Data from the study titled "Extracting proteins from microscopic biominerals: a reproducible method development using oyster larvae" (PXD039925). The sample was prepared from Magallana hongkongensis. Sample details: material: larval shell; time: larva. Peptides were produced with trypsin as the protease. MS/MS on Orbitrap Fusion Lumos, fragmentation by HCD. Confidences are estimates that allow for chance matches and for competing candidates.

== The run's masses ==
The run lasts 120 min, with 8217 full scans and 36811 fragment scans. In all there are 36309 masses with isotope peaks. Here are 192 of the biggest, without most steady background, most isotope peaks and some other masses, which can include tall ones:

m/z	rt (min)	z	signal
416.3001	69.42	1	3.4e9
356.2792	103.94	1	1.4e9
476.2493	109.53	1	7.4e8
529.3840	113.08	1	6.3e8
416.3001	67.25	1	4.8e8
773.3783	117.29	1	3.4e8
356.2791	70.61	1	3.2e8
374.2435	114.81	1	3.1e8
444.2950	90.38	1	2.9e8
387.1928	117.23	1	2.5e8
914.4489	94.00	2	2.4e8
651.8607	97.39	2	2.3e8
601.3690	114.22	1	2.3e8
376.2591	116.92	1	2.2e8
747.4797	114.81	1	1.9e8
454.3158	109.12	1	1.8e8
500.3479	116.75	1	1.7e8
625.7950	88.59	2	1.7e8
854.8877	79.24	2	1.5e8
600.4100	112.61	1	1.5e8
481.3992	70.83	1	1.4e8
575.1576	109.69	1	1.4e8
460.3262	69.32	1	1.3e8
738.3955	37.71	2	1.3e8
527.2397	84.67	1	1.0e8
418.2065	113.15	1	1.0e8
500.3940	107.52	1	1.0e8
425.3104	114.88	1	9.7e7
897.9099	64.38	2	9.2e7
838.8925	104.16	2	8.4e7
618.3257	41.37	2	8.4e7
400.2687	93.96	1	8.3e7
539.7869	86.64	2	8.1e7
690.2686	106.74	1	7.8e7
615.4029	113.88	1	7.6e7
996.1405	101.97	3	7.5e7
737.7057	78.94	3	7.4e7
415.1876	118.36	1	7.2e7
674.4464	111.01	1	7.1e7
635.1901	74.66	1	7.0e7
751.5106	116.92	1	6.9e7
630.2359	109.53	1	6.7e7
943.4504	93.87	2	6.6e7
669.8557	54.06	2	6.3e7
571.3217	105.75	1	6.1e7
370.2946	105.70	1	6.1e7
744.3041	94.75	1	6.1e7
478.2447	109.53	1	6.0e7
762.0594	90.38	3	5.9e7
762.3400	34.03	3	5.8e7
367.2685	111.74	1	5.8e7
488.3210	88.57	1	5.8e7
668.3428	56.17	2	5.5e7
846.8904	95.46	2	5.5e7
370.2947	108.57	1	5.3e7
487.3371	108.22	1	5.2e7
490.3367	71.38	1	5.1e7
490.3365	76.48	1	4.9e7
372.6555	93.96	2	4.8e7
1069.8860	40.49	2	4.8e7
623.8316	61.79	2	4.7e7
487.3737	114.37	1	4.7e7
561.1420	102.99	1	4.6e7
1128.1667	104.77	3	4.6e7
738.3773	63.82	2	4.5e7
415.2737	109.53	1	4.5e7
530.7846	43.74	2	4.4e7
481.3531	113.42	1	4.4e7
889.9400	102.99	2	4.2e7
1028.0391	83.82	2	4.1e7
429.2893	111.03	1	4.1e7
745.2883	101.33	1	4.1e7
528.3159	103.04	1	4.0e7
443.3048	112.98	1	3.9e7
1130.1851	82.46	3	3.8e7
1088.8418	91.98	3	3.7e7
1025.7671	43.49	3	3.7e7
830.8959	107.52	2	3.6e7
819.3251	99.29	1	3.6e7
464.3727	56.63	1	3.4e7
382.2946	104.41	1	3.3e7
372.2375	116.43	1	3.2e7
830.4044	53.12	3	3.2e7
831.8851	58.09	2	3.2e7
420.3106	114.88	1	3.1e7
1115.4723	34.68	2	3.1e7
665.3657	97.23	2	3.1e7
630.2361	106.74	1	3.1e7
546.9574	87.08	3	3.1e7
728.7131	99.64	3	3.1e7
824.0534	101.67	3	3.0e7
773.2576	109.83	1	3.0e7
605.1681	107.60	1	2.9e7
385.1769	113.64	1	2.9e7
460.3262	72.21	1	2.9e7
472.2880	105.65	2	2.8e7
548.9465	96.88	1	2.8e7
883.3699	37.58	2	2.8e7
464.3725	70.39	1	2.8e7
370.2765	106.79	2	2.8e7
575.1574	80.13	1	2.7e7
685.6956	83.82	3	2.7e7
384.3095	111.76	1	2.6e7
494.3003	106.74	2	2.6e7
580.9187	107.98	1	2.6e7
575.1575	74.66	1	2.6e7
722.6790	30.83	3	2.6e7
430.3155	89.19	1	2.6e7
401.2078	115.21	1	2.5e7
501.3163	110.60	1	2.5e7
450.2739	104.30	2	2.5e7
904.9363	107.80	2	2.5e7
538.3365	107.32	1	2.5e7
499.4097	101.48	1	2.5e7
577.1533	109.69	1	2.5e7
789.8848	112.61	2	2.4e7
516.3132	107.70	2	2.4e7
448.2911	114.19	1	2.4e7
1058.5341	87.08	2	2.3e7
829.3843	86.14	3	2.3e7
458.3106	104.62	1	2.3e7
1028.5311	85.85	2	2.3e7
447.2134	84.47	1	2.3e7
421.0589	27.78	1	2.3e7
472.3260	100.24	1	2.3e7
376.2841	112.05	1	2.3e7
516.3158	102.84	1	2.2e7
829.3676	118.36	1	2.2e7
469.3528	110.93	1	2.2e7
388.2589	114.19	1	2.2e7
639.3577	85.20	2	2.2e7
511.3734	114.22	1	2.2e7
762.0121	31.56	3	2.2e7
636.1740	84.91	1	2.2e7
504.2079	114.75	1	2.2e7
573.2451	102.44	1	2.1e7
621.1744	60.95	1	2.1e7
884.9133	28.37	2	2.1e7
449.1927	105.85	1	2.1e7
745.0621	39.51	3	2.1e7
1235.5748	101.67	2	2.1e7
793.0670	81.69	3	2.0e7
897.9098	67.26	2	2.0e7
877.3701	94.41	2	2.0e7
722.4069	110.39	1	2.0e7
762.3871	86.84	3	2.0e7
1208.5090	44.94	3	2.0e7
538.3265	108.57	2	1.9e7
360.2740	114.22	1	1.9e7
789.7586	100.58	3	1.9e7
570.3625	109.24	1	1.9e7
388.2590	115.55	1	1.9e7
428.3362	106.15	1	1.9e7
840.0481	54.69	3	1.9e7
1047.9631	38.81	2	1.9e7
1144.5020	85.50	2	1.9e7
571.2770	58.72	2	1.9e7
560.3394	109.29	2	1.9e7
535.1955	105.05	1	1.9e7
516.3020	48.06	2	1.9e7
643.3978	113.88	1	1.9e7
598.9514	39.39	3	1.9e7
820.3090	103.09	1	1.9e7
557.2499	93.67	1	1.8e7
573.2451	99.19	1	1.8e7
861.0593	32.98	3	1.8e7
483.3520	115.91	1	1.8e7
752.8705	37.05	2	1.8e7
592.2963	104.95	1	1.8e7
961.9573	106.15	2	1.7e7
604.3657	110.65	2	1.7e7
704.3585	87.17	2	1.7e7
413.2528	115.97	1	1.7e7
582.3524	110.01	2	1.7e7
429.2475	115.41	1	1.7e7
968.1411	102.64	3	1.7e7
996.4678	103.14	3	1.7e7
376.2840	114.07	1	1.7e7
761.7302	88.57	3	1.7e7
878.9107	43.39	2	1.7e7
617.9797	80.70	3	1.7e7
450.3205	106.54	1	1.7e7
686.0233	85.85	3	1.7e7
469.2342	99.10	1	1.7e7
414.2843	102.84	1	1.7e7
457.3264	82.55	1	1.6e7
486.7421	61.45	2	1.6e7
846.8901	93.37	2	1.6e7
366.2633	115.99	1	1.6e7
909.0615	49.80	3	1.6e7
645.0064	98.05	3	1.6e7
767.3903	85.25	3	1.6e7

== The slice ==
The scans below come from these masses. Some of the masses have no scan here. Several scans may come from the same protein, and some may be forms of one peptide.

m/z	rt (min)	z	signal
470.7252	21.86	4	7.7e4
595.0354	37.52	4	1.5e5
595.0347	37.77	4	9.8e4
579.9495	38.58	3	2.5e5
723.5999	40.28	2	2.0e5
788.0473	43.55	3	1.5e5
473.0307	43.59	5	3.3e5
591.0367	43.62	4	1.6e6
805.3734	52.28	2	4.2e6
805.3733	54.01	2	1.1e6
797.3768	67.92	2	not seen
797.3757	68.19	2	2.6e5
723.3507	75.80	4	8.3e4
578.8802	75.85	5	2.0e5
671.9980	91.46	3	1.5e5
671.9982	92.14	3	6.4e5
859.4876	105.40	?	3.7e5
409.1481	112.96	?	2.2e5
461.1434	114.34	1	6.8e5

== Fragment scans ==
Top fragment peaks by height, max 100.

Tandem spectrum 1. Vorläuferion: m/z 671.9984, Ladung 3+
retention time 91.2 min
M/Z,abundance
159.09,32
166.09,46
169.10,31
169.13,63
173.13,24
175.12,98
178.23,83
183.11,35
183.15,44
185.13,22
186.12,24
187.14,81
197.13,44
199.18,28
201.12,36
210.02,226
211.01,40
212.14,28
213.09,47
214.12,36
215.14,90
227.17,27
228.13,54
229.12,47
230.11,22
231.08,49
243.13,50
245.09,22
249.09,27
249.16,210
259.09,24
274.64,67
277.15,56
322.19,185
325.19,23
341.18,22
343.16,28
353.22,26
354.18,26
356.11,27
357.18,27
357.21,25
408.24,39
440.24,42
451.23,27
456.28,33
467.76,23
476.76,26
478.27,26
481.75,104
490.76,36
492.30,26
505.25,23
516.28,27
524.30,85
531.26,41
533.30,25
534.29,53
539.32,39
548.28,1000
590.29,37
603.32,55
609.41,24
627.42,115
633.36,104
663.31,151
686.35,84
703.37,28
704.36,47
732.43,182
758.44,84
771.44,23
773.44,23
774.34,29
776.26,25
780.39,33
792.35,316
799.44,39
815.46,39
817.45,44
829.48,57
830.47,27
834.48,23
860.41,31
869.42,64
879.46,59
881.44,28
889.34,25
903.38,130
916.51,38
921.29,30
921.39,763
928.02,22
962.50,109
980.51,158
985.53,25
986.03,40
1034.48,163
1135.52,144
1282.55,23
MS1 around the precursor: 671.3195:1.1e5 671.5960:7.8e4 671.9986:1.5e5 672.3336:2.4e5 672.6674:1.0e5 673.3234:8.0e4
Peaks accounted for:
ion	m/z
y1	175.12
int(TL-CO)	187.14
int(TL-H2O)	197.13
int(EV-CO)	201.12
int(DP)	213.09
int(TL)	215.14
int(EV)	229.12
int(M(ox)T-H2O)	231.08
int(LE)	243.13
int(M(ox)T)	249.09
a2	249.16
int(EE)	259.09
y4++	274.64
b2	277.15
y2	322.19
int(KEV)	357.21
b7++	440.24
y3	451.23
int(KEVV)	456.28
b8-H2O++	481.75
b8++	490.76
b4-H2O	516.28
y4-NH3	531.26
b4	534.29
y4	548.28
b5	633.36
y5	663.31
b6	732.43
y6-H2O	774.34
y6	792.35
b7-CH4SO	815.46
y14-H2O++	860.41
y14++	869.42
b7	879.46
y7-H2O	903.38
b8-CH4SO	916.51
y7	921.39
b8-H2O	962.50
b8	980.51
y8	1034.48
y9	1135.52
y10	1282.55
Ranked matches:
#1 YLKEVVM(ox)TLEEDPEFR | 99%
Source protein: EF-hand domain-containing protein (A0A8W8N8A7, Magallana gigas)

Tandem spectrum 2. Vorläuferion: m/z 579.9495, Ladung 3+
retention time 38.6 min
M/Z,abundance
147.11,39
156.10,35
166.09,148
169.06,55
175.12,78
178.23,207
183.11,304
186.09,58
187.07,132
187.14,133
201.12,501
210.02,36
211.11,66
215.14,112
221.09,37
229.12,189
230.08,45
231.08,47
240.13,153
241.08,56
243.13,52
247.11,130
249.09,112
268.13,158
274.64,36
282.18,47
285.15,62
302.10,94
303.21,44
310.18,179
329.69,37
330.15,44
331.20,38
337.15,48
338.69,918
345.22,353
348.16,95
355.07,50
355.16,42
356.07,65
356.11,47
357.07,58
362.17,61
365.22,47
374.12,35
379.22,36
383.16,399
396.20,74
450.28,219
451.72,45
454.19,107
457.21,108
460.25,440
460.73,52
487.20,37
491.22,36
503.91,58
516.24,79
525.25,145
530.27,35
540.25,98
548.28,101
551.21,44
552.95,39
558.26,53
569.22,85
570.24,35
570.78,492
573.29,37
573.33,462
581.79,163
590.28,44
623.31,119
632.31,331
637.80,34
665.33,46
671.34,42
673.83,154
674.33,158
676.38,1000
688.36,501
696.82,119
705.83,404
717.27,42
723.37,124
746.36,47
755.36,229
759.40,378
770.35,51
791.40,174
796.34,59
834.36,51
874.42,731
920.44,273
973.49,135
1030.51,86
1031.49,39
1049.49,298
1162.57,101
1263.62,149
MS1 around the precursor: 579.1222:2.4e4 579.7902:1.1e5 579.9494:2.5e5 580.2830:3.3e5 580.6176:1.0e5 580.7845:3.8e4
Peaks accounted for:
ion	m/z
y1	147.11
int(TL-CO)	187.14
a2	201.12
b2-H2O	211.11
int(TL)	215.14
int(M(ox)T-CO)	221.09
b2	229.12
int(M(ox)T-H2O)	231.08
int(LE)	243.13
int(VM(ox))	247.11
int(M(ox)T)	249.09
y2	303.21
b3-H2O	310.18
y5-H2O++	329.69
int(VM(ox)T-H2O)	330.15
y5++	338.69
int(VM(ox)T)	348.16
int(EED-H2O)	356.11
int(M(ox)TL)	362.17
int(EED)	374.12
y6++	396.20
y3	450.28
y7-H2O++	451.72
b4-H2O	457.21
y7++	460.73
int(LEED)	487.20
int(M(ox)TLE)	491.22
y12+++	503.91
y8-H2O++	516.24
y8++	525.25
int(PEFR)	530.27
b5-H2O	558.26
y9++	581.79
y10-H2O++	623.31
y10++	632.31
b6-H2O	671.34
y11-CH4SO++	673.83
y11-CH4SO++ iso1	674.33
y5	676.38
y11-H2O++	696.82
y11++	705.83
y12-CH4SO++	723.37
y12-H2O++	746.36
y12++	755.36
y6	791.40
y7	920.44
y8	1049.49
y9	1162.57
y10	1263.62
Ranked matches:
#1 EVVM(ox)TLEEDPEFRK | 99%
Source protein: EF-hand domain-containing protein (A0A8W8N8A7, Magallana gigas)

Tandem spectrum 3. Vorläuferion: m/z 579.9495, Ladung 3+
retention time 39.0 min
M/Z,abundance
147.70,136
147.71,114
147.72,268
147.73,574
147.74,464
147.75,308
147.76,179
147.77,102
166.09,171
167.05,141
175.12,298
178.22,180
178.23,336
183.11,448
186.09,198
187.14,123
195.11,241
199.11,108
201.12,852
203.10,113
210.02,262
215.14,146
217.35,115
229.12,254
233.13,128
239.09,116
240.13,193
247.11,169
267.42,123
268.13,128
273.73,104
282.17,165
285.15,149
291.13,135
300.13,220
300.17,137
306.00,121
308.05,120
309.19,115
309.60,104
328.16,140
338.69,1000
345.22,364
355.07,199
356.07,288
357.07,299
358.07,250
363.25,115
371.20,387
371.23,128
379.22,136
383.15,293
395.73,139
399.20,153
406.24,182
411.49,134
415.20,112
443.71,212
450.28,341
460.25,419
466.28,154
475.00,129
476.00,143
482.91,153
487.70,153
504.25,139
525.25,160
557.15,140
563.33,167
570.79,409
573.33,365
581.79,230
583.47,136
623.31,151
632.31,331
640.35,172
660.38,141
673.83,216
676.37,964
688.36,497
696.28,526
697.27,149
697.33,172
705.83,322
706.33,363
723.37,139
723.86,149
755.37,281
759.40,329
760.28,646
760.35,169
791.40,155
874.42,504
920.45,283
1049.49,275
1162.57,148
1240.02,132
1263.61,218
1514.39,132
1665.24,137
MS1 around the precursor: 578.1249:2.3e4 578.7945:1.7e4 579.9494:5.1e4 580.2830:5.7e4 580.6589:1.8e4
The same precursor as scan 2 and at about the same time. Shared peaks include that scan's y8, y8++, y9, y9++, y10, y10++, y11++ and y12++.
Peaks accounted for:
ion	m/z
a2	201.12
b2	229.12
y5++	338.69
y3	450.28
y8++	525.25
y9++	581.79
y10-H2O++	623.31
y10++	632.31
y11-CH4SO++	673.83
y5	676.37
y11++	705.83
y11++ iso1	706.33
y12-CH4SO++	723.37
y12-CH4SO++ iso1	723.86
y12++	755.37
y6	791.40
y7	920.45
y8	1049.49
y9	1162.57
y10	1263.61
Ranked matches:
#1 EVVM(ox)TLEEDPEFRK | 99%
Source protein: EF-hand domain-containing protein (A0A8W8N8A7, Magallana gigas)

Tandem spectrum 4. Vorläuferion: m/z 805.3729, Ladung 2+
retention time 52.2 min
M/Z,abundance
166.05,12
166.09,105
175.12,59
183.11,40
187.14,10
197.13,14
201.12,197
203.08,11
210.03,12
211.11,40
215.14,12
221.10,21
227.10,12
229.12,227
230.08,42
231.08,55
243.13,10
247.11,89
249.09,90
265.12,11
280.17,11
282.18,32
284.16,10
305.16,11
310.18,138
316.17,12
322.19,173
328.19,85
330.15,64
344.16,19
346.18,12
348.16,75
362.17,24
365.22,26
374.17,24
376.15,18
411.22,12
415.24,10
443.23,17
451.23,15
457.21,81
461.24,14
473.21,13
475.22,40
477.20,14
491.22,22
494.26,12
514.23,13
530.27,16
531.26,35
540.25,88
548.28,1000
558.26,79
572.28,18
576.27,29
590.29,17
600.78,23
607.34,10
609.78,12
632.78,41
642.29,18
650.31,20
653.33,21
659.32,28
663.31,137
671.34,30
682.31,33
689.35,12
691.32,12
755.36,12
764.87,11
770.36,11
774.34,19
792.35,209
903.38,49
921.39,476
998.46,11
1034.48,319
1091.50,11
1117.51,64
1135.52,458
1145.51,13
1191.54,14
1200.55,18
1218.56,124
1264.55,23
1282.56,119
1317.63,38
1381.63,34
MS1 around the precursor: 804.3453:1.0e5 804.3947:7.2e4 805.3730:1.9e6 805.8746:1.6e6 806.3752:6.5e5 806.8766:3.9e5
Against scan 2, this peptide measures about 128.10 Da lighter. Recurring here: that scan's b2. Shifted by that mass: scan 2's y2 to 175.12 (y1 here), y3 to 322.19 (y2 here), y5 to 548.28 (y4 here), y6 to 663.31 (y5 here), y7 to 792.35 (y6 here).
Peaks accounted for:
ion	m/z
y1	175.12
int(TL-CO)	187.14
int(TL-H2O)	197.13
a2	201.12
b2-H2O	211.11
int(TL)	215.14
int(M(ox)T-CO)	221.10
int(PE)	227.10
b2	229.12
int(M(ox)T-H2O)	231.08
int(LE)	243.13
int(VM(ox))	247.11
int(M(ox)T)	249.09
y2-NH3	305.16
b3-H2O	310.18
y2	322.19
b3	328.19
int(VM(ox)T-H2O)	330.15
int(M(ox)TL-H2O)	344.16
int(VVM(ox))	346.18
int(VM(ox)T)	348.16
int(M(ox)TL)	362.17
int(PEF)	374.17
b4-CH4SO	411.22
y3	451.23
b4-H2O	457.21
int(VM(ox)TL)	461.24
b4	475.22
int(M(ox)TLE)	491.22
y4-H2O	530.27
y4-NH3	531.26
y4	548.28
b5-H2O	558.26
b5	576.27
y10-H2O++	632.78
y11-CH4SO++	659.32
y5	663.31
b6-H2O	671.34
y11-H2O++	682.31
b6	689.35
y11++	691.32
y6-H2O	774.34
y6	792.35
y7-H2O	903.38
y7	921.39
y8	1034.48
y9-H2O	1117.51
y9	1135.52
y10-CH4SO	1218.56
y10-H2O	1264.55
y10	1282.56
y11-CH4SO	1317.63
y11	1381.63
Ranked matches:
#1 EVVM(ox)TLEEDPEFR | 99%
Source protein: EF-hand domain-containing protein (A0A8W8N8A7, Magallana gigas)

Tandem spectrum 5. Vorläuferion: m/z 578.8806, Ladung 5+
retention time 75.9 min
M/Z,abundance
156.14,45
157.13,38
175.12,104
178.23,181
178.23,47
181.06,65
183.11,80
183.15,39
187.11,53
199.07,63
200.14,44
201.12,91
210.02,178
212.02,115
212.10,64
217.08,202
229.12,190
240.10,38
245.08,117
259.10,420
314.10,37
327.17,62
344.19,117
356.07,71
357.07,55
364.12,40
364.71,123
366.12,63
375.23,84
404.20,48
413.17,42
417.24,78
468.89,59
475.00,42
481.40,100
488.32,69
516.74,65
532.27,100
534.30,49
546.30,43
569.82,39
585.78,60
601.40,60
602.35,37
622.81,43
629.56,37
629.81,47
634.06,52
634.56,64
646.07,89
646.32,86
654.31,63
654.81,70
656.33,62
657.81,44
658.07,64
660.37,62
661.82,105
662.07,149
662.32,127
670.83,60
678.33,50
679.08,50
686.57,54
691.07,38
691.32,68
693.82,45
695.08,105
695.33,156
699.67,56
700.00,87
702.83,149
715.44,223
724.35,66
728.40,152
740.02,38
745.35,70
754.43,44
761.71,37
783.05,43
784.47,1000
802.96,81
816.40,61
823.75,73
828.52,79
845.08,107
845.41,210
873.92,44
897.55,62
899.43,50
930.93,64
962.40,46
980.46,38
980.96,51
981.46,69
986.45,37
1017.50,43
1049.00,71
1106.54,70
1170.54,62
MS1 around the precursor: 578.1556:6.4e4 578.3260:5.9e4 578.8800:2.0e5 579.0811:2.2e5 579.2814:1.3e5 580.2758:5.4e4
Peaks accounted for:
ion	m/z
y1	175.12
a2	201.12
b2	229.12
y6++	404.20
y3	417.24
y11+++	468.89
y4	532.27
y9++	585.78
y10++	654.31
y10++ iso1	654.81
y5	660.37
y11-CH4SO++	670.83
b12-NH3++	678.33
y11-H2O++	693.82
b18+++	695.33
y17+++	699.67
y17+++ iso1	700.00
y11++	702.83
y18+++	745.35
y19+++	783.05
y21+++	845.08
y21+++ iso1	845.41
y15++	930.93
y16++	980.46
y16++ iso1	980.96
y16++ iso2	981.46
y17++	1049.00
y9-CH4SO	1106.54
y9	1170.54
Ranked matches:
#1 IDESVLHHVDVQNPHSFEM(ox)KDLER | 99%
Source protein: EF-hand domain-containing protein (A0A8W8N8A7, Magallana gigas)

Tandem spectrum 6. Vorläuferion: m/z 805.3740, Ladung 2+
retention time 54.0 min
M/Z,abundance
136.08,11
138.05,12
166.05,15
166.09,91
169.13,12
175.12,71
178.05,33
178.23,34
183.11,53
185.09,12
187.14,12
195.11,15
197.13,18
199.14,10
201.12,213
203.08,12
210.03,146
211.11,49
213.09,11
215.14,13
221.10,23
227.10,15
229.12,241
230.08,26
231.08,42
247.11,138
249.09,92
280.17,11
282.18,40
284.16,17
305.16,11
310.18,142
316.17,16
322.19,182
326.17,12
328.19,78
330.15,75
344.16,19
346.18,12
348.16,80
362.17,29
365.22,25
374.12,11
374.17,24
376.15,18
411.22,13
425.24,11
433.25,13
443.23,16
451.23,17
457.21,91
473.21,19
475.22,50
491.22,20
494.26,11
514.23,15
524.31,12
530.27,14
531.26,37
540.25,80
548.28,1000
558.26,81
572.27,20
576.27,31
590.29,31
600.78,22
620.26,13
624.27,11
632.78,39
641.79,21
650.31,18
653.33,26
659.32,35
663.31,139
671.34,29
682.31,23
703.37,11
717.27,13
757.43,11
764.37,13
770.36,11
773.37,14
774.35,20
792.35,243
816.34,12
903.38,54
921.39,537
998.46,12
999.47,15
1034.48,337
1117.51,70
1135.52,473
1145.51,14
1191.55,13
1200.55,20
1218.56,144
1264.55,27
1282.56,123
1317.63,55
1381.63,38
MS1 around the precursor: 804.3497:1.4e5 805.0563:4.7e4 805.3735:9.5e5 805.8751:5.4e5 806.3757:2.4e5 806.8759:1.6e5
Same precursor as scan 4, but 2 min later. Shared peaks include scan 4's y4, y5, y6, y7, y8, y9, y10 and y11.
Peaks accounted for:
ion	m/z
y1	175.12
int(DP-CO)	185.09
int(TL-CO)	187.14
int(TL-H2O)	197.13
int(VV)	199.14
a2	201.12
b2-H2O	211.11
int(DP)	213.09
int(TL)	215.14
int(M(ox)T-CO)	221.10
int(PE)	227.10
b2	229.12
int(M(ox)T-H2O)	231.08
int(VM(ox))	247.11
int(M(ox)T)	249.09
y2-NH3	305.16
b3-H2O	310.18
y2	322.19
b3	328.19
int(VM(ox)T-H2O)	330.15
int(M(ox)TL-H2O)	344.16
int(VVM(ox))	346.18
int(VM(ox)T)	348.16
int(M(ox)TL)	362.17
int(EED)	374.12
int(PEF)	374.17
b4-CH4SO	411.22
y3	451.23
b4-H2O	457.21
b4	475.22
int(M(ox)TLE)	491.22
y4-NH3	531.26
y4	548.28
b5-H2O	558.26
b5	576.27
y10-H2O++	632.78
y10++	641.79
y5	663.31
b6-H2O	671.34
y11-H2O++	682.31
prec-CH4SO++	773.37
y6-H2O	774.35
y6	792.35
y7-H2O	903.38
y7	921.39
b9-CH4SO	998.46
b9-CH4SO iso1	999.47
y8	1034.48
y9-H2O	1117.51
y9	1135.52
y10-CH4SO	1218.56
y10-H2O	1264.55
y10	1282.56
y11-CH4SO	1317.63
y11	1381.63
Ranked matches:
#1 EVVM(ox)TLEEDPEFR | 99%
Source protein: EF-hand domain-containing protein (A0A8W8N8A7, Magallana gigas)

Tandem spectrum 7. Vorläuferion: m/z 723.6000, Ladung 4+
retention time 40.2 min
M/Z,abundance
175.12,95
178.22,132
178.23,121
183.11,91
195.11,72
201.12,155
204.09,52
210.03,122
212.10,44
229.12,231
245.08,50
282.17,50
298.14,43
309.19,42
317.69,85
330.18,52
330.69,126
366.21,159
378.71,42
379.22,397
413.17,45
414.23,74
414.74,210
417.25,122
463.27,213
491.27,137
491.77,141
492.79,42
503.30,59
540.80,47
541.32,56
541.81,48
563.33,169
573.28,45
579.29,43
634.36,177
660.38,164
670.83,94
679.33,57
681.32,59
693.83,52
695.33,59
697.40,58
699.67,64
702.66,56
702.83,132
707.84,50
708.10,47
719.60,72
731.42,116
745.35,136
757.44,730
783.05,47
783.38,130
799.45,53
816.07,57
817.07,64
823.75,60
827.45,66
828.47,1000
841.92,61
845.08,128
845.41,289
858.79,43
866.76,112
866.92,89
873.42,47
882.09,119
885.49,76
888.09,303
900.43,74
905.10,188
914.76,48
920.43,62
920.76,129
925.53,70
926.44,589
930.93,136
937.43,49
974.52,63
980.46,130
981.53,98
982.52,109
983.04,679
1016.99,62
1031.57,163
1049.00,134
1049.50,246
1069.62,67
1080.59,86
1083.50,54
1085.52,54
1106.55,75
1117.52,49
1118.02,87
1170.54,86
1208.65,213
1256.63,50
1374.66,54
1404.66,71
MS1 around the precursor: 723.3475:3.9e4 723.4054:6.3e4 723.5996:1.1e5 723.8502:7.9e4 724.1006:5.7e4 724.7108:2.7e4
Peaks accounted for:
ion	m/z
y1	175.12
a2	201.12
b2	229.12
y3	417.25
b10++	573.28
y11-CH4SO++	670.83
y11-H2O++	693.83
b18+++	695.33
y17+++	699.67
y11++	702.83
y18+++	745.35
y19+++	783.05
b14-H2O++	783.38
y20+++	816.07
y21+++	845.08
y21+++ iso1	845.41
y14++	873.42
y22+++	888.09
y23+++	926.44
y15++	930.93
y16++	980.46
y17-CH4SO++	1016.99
y17++	1049.00
y17++ iso1	1049.50
y8	1083.50
y18-CH4SO++	1085.52
y9-CH4SO	1106.55
y18++	1117.52
y18++ iso1	1118.02
y9	1170.54
y11	1404.66
Ranked matches:
#1 IDESVLHHVDVQNPHSFEM(ox)KDLER with an M+1 precursor | 99%
Source protein: EF-hand domain-containing protein (A0A8W8N8A7, Magallana gigas)

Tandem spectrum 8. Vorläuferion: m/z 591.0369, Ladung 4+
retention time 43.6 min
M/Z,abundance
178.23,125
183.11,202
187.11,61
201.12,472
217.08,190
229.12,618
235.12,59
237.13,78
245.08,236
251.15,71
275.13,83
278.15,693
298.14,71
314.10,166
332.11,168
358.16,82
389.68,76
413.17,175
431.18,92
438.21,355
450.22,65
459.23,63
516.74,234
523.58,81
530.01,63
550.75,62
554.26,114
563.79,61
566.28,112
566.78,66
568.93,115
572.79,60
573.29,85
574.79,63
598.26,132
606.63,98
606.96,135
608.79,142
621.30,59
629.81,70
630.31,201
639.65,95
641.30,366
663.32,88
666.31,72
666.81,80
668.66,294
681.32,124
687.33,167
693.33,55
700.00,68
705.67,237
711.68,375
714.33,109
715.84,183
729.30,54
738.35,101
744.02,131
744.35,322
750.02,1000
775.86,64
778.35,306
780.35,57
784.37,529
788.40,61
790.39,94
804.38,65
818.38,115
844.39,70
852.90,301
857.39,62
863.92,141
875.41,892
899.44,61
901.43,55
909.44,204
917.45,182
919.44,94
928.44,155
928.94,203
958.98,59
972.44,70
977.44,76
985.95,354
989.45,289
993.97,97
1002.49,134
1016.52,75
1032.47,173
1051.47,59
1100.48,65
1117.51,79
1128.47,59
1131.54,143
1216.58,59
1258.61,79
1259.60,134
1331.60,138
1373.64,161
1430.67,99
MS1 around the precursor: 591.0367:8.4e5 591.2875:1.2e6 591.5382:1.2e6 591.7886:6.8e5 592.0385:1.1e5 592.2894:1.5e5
Against scan 5, this peptide measures about 529.25 Da lighter. Recurring here: scan 5's b2. Moved by the same mass, divided by the ion's charge: scan 5's y9 to 641.30 (y5 here), y10++ to 389.68 (y6++ here), y11++ to 438.21 (y7++ here), y15++ to 666.31 (y11++ here), y16++ to 715.84 (y12++ here).
Peaks accounted for:
ion	m/z
int(SV)	187.11
a2	201.12
int(ES)	217.08
b2	229.12
int(PH)	235.12
int(HV)	237.13
int(DE)	245.08
int(LH)	251.15
int(HH)	275.13
y2	278.15
int(DES-H2O)	314.10
int(DES)	332.11
b3	358.16
y6++	389.68
int(DESV)	431.18
y7++	438.21
y9-NH3++	550.75
y4	554.26
y14+++	568.93
int(PHSFE)	598.26
y15+++	606.63
y15+++ iso1	606.96
y10++	608.79
y16+++	639.65
y5	641.30
y11++	666.31
y11++ iso1	666.81
y17+++	668.66
y18+++	711.68
y12++	715.84
int(PHSFEM)	729.30
y19+++	750.02
y13-NH3++	775.86
y6	778.35
y13++	784.37
y14-NH3++	844.39
y14++	852.90
y7-H2O	857.39
y7	875.41
y15++	909.44
y16++	958.98
y8	989.45
y17-NH3++	993.97
y17++	1002.49
y9-NH3	1100.48
y9	1117.51
y10	1216.58
y11	1331.60
y12	1430.67
Ranked matches:
#1 IDESVLHHVDVQNPHSFEMK | 99%
Source protein: EF-hand domain-containing protein (A0A8W8N8A7, Magallana gigas)

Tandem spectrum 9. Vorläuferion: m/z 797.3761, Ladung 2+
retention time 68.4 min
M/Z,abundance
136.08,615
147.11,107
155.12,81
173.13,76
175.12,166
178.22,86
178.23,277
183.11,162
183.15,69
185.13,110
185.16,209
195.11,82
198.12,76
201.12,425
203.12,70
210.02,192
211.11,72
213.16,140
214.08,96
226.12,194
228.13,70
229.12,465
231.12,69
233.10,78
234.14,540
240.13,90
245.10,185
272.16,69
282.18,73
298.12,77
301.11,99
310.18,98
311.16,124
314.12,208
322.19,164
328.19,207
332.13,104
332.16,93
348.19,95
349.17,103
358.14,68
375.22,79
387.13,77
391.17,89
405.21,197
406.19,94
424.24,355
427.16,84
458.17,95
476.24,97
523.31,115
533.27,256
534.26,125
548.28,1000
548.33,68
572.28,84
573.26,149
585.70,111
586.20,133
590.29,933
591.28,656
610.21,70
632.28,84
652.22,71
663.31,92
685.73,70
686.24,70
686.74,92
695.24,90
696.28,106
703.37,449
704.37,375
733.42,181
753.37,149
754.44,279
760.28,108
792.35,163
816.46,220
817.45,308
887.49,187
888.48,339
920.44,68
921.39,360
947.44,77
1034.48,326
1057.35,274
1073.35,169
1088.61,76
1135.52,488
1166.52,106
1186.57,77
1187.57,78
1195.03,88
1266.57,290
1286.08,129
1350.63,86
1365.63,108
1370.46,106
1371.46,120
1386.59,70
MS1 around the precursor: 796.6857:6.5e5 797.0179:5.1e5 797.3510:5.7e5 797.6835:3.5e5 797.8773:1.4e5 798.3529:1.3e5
Relative to scan 4, the neutral mass is about 15.99 Da lighter. Shared peaks include scan 4's y1, y2, y4, y5, y6, y7, y8 and y9. Moved by the same mass: scan 4's y10 to 1266.57, y11 to 1365.63.
Peaks accounted for:
ion	m/z
y1	175.12
a2	201.12
b2-H2O	211.11
b2	229.12
b3-H2O	310.18
y2	322.19
b3	328.19
int(VMT)	332.16
y4	548.28
y5	663.31
y6	792.35
y7	921.39
y8	1034.48
y9	1135.52
y10	1266.57
y11	1365.63
Ranked matches:
#1 EVVMTLEEDPEFR | 99%
Source protein: EF-hand domain-containing protein (A0A8W8N8A7, Magallana gigas)

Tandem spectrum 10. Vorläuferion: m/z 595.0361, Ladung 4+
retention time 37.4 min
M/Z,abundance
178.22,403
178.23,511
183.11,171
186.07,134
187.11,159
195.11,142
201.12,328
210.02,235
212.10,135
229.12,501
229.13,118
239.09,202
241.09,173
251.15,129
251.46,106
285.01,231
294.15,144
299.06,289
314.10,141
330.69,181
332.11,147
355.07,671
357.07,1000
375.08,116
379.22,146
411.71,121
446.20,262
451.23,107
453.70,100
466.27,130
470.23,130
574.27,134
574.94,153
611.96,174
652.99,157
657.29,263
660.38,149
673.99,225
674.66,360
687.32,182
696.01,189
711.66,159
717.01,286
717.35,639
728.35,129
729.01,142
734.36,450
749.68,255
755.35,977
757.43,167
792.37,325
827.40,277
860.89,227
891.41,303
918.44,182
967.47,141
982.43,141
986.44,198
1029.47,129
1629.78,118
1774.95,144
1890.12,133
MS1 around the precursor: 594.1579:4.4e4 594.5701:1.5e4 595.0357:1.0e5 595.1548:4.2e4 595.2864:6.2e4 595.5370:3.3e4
Relative to scan 8, the neutral mass is about 16.00 Da heavier. Recurring here: that scan's b2. Shifted by that mass, divided by the ion's charge: scan 8's y2 to 294.15, y5 to 657.29, y7 to 891.41, y7++ to 446.20, y13++ to 792.37.
Peaks accounted for:
ion	m/z
a2	201.12
b2	229.12
y2	294.15
int(DES-H2O)	314.10
int(DES)	332.11
y7++	446.20
int(HVDV)	451.23
y14+++	574.27
y15+++	611.96
y5	657.29
y17+++	673.99
y18+++	717.01
y18+++ iso1	717.35
y19+++	755.35
y13++	792.37
y7-CH4SO	827.40
y14++	860.89
y7	891.41
Ranked matches:
#1 IDESVLHHVDVQNPHSFEM(ox)K | 90%
Source protein: EF-hand domain-containing protein (A0A8W8N8A7, Magallana gigas)

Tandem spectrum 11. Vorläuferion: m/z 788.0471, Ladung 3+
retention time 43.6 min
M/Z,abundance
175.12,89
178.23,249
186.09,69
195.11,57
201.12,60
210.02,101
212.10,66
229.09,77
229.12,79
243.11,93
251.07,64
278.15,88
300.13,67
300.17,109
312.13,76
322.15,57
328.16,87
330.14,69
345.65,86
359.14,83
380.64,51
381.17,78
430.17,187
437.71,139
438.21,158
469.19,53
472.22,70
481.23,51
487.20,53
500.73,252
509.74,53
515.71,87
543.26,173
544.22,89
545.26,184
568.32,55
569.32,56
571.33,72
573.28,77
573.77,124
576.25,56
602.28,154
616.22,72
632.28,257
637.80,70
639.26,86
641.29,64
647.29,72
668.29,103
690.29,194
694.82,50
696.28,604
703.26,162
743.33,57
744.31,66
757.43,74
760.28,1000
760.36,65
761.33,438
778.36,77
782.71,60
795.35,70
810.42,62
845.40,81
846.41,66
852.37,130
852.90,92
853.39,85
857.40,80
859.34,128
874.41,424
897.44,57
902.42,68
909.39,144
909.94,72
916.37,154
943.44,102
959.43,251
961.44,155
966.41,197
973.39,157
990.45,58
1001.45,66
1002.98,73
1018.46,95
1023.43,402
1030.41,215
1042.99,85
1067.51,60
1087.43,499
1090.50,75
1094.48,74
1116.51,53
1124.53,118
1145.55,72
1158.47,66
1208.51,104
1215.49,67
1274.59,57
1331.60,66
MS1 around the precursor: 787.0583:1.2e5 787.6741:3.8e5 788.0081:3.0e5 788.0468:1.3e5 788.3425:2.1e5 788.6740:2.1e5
Peaks accounted for:
ion	m/z
a2	201.12
b2	229.12
y2	278.15
y6-NH3++	381.17
y7++	438.21
b10++	573.28
y5	641.29
y6-NH3	761.33
y6	778.36
y14++	852.90
y7-H2O	857.40
y19++	1124.53
b10	1145.55
y11	1331.60
Ranked matches:
#1 IDESVLHHVDVQNPHSFEMK with an M+1 precursor | 80%
Source protein: EF-hand domain-containing protein (A0A8W8N8A7, Magallana gigas), if the peptide is right

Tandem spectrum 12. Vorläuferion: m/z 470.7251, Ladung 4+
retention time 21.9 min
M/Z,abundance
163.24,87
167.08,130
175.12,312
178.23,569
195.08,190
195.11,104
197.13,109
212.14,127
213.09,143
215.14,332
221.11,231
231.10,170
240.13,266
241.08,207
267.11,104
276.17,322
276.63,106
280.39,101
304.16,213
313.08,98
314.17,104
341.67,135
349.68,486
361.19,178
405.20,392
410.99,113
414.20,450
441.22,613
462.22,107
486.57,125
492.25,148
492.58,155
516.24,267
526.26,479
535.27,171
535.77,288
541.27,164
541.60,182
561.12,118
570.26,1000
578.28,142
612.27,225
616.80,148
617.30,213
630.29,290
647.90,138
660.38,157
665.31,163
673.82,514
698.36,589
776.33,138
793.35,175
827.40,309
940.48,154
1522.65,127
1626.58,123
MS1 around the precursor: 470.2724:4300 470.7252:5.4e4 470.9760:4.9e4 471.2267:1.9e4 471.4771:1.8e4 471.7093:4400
Peaks accounted for:
ion	m/z
y1	175.12
y3++	221.11
a2	231.10
b2-H2O	241.08
int(EH)	267.11
int(FK)	276.17
y4-H2O++	276.63
y2	304.16
y7+++	314.17
y5++	349.68
y6-H2O++	405.20
y6++	414.20
y3	441.22
y11+++	492.25
y11+++ iso1	492.58
b4-H2O	516.24
y8-H2O++	526.26
y8++	535.27
y12+++	541.27
y12+++ iso1	541.60
y4	570.26
y9++	616.80
y9++ iso1	617.30
b5-H2O	630.29
y10-NH3++	665.31
y10++	673.82
y5	698.36
b6-H2O	793.35
y6	827.40
y7	940.48
Ranked matches:
#1 EEFKNYELEKEHER | 99%
Source protein: EF-hand domain-containing protein (A0A8W8N8A7, Magallana gigas)

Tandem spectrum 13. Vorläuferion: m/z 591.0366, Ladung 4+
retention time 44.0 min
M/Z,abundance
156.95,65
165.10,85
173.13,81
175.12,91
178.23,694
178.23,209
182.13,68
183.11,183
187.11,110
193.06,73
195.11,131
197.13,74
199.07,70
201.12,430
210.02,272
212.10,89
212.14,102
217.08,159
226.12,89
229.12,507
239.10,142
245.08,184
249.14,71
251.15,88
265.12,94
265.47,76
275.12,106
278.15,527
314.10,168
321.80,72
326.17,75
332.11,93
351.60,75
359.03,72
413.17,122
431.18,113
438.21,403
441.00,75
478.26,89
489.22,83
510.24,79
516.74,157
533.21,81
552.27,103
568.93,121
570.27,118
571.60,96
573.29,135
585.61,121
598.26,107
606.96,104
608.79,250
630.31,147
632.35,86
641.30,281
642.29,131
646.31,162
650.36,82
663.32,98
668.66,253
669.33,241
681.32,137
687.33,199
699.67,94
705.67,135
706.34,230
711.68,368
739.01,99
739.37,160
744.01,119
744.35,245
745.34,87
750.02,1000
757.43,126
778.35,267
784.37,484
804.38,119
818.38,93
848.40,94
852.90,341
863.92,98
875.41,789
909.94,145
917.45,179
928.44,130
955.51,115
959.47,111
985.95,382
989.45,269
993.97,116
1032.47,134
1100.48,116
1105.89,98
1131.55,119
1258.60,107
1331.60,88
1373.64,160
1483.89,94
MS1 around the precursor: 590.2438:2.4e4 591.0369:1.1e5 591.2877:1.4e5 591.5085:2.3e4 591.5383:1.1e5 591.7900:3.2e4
The same precursor as scan 8 and at about the same time. The peaks in common include scan 8's y10++, y11, y13++, y14++, y14+++, y17+++, y18+++ and y19+++.
Peaks accounted for:
ion	m/z
int(SV)	187.11
int(ES-H2O)	199.07
a2	201.12
int(NP)	212.10
int(ES)	217.08
b2	229.12
int(DE)	245.08
int(LH)	251.15
int(HH)	275.12
y2	278.15
int(DES-H2O)	314.10
int(DES)	332.11
int(DESV)	431.18
y7++	438.21
y14+++	568.93
int(PHSFE)	598.26
y10++	608.79
y5	641.30
y17+++	668.66
y18+++	711.68
b19+++	739.01
y19+++	750.02
y6	778.35
y13++	784.37
y14++	852.90
y7	875.41
y8	989.45
y17-NH3++	993.97
y9-NH3	1100.48
y11	1331.60
Ranked matches:
#1 IDESVLHHVDVQNPHSFEMK | 99%
Source protein: EF-hand domain-containing protein (A0A8W8N8A7, Magallana gigas)

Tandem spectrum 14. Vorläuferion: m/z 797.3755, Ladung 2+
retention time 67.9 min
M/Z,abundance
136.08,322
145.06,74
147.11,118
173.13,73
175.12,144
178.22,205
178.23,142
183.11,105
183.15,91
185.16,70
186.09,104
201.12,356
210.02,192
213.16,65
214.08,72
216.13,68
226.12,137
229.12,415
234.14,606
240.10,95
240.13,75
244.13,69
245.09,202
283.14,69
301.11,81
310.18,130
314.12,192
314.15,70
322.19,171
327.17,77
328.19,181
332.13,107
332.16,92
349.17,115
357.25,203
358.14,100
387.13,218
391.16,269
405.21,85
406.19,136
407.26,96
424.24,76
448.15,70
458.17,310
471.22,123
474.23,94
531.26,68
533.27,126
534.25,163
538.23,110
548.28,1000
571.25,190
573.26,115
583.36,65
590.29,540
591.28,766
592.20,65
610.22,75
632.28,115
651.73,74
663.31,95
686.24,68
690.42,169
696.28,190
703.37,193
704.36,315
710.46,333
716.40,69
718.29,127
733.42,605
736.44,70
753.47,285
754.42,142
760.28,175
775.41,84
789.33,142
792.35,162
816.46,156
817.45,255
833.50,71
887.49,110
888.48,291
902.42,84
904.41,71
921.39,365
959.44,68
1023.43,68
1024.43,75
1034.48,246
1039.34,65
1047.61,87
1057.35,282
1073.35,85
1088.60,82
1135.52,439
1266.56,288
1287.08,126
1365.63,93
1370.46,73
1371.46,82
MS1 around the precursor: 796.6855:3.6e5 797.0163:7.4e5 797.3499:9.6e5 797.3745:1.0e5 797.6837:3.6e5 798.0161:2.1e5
Same precursor as scan 9 and at about the same time. The peaks in common include that scan's y4, y5, y6, y7, y8, y9, y10 and y11.
Peaks accounted for:
ion	m/z
y1	175.12
a2	201.12
b2	229.12
b3-H2O	310.18
int(VMT-H2O)	314.15
y2	322.19
b3	328.19
int(VMT)	332.16
y4-NH3	531.26
y4	548.28
y5	663.31
y6	792.35
y7	921.39
y8	1034.48
y9	1135.52
y10	1266.56
y11	1365.63
Ranked matches:
#1 EVVMTLEEDPEFR | 99%
Source protein: EF-hand domain-containing protein (A0A8W8N8A7, Magallana gigas)

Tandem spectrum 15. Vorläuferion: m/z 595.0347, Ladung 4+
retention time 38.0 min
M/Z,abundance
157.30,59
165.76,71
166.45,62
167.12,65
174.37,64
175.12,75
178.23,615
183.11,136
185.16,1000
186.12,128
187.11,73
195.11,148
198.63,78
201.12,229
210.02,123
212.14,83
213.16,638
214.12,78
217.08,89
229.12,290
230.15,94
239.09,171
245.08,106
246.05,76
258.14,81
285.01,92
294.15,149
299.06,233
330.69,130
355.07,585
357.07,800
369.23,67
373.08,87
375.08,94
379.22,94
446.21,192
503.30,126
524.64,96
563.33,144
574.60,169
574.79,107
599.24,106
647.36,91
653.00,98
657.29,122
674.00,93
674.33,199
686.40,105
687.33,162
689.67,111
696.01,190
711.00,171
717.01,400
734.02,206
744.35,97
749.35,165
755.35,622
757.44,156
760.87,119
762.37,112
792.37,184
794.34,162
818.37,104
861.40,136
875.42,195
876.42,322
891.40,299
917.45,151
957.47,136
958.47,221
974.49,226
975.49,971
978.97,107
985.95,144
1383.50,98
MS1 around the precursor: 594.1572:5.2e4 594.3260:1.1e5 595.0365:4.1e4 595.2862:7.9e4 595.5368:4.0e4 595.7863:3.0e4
The same precursor as scan 10. Shared peaks include scan 10's y2, y5, y7, y7++, y13++, y17+++, y18+++ and y19+++.
Peaks accounted for:
ion	m/z
a2	201.12
b2	229.12
y2-CH4SO	230.15
y2	294.15
y7++	446.21
y5	657.29
y17+++	674.00
y17+++ iso1	674.33
y18+++	717.01
b19+++	744.35
y19+++	755.35
y13++	792.37
y6	794.34
y7	891.40
y15++	917.45
y16-NH3++	958.47
Ranked matches:
#1 IDESVLHHVDVQNPHSFEM(ox)K | 99%
Source protein: EF-hand domain-containing protein (A0A8W8N8A7, Magallana gigas)

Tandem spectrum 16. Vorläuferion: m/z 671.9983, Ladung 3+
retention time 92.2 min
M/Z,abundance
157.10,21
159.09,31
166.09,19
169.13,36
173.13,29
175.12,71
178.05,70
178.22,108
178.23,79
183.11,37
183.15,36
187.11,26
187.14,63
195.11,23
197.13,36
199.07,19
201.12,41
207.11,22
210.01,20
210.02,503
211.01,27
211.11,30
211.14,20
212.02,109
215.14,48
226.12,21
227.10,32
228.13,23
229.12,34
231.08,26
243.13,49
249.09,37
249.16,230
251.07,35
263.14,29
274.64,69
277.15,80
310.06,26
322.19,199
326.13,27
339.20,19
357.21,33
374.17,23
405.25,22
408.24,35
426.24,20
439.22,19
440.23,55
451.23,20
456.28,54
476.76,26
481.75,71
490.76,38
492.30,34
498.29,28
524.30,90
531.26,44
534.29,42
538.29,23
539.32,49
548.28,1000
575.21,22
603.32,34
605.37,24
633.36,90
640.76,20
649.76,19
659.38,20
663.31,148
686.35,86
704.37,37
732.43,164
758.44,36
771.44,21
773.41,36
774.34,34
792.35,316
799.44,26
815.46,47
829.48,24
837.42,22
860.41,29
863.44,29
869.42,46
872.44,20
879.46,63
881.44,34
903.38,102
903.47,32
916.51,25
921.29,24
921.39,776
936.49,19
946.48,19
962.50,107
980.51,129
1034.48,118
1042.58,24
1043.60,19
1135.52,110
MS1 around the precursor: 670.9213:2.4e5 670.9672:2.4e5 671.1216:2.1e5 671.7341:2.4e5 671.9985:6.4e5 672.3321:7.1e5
Same precursor as scan 1. The peaks in common include scan 1's y4, y4++, y5, y6, y7, y8, y9 and y14++.
Peaks accounted for:
ion	m/z
y1	175.12
int(TL-CO)	187.14
int(TL-H2O)	197.13
int(EV-CO)	201.12
int(EV-H2O)	211.11
int(TL)	215.14
y3++	226.12
int(PE)	227.10
int(EV)	229.12
int(M(ox)T-H2O)	231.08
int(LE)	243.13
int(M(ox)T)	249.09
a2	249.16
y4++	274.64
b2	277.15
y2	322.19
int(KEV-H2O)	339.20
int(KEV)	357.21
int(PEF)	374.17
b3	405.25
b7++	440.23
y3	451.23
int(KEVV)	456.28
b8-H2O++	481.75
b8++	490.76
y4-NH3	531.26
b4	534.29
b9-H2O++	538.29
y4	548.28
a5	605.37
b5	633.36
y5	663.31
b6	732.43
y6-H2O	774.34
y6	792.35
b7-CH4SO	815.46
y14-CH4SO++	837.42
y14-H2O++	860.41
y14++	869.42
b7	879.46
y7-H2O	903.38
b8-CH4SO	916.51
y7	921.39
b8-H2O	962.50
b8	980.51
y8	1034.48
y9	1135.52
Ranked matches:
#1 YLKEVVM(ox)TLEEDPEFR | 99%
Source protein: EF-hand domain-containing protein (A0A8W8N8A7, Magallana gigas)

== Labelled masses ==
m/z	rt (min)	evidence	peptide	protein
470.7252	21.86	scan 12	EEFKNYELEKEHER	EF-hand domain-containing protein (A0A8W8N8A7)
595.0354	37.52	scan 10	IDESVLHHVDVQNPHSFEM(ox)K	EF-hand domain-containing protein (A0A8W8N8A7)
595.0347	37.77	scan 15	IDESVLHHVDVQNPHSFEM(ox)K	EF-hand domain-containing protein (A0A8W8N8A7)
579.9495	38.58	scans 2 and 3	EVVM(ox)TLEEDPEFRK	EF-hand domain-containing protein (A0A8W8N8A7)
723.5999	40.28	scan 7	IDESVLHHVDVQNPHSFEM(ox)KDLER with an M+1 precursor	EF-hand domain-containing protein (A0A8W8N8A7)
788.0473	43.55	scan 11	IDESVLHHVDVQNPHSFEMK with an M+1 precursor (uncertain)	EF-hand domain-containing protein (A0A8W8N8A7), if the peptide is right
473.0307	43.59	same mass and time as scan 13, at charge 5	IDESVLHHVDVQNPHSFEMK	EF-hand domain-containing protein (A0A8W8N8A7)
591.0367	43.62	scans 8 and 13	IDESVLHHVDVQNPHSFEMK	EF-hand domain-containing protein (A0A8W8N8A7)
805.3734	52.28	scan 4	EVVM(ox)TLEEDPEFR	EF-hand domain-containing protein (A0A8W8N8A7)
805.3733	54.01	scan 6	EVVM(ox)TLEEDPEFR	EF-hand domain-containing protein (A0A8W8N8A7)
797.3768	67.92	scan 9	EVVMTLEEDPEFR	EF-hand domain-containing protein (A0A8W8N8A7)
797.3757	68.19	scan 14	EVVMTLEEDPEFR	EF-hand domain-containing protein (A0A8W8N8A7)
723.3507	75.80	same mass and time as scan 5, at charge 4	IDESVLHHVDVQNPHSFEM(ox)KDLER	EF-hand domain-containing protein (A0A8W8N8A7)
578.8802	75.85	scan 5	IDESVLHHVDVQNPHSFEM(ox)KDLER	EF-hand domain-containing protein (A0A8W8N8A7)
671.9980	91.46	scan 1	YLKEVVM(ox)TLEEDPEFR	EF-hand domain-containing protein (A0A8W8N8A7)
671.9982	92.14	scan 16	YLKEVVM(ox)TLEEDPEFR	EF-hand domain-containing protein (A0A8W8N8A7)
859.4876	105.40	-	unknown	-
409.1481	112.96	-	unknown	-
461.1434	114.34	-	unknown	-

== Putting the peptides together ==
- Scans 1, 2, 3, 4, 5, 6, 7, 8, 9, 10, 12, 13, 14, 15 and 16: 6 peptides of EF-hand domain-containing protein (A0A8W8N8A7, Magallana gigas). These scans cover residues 46-62, 120-143 and 161-174 of its 575 residues. Scan 11 may belong here too.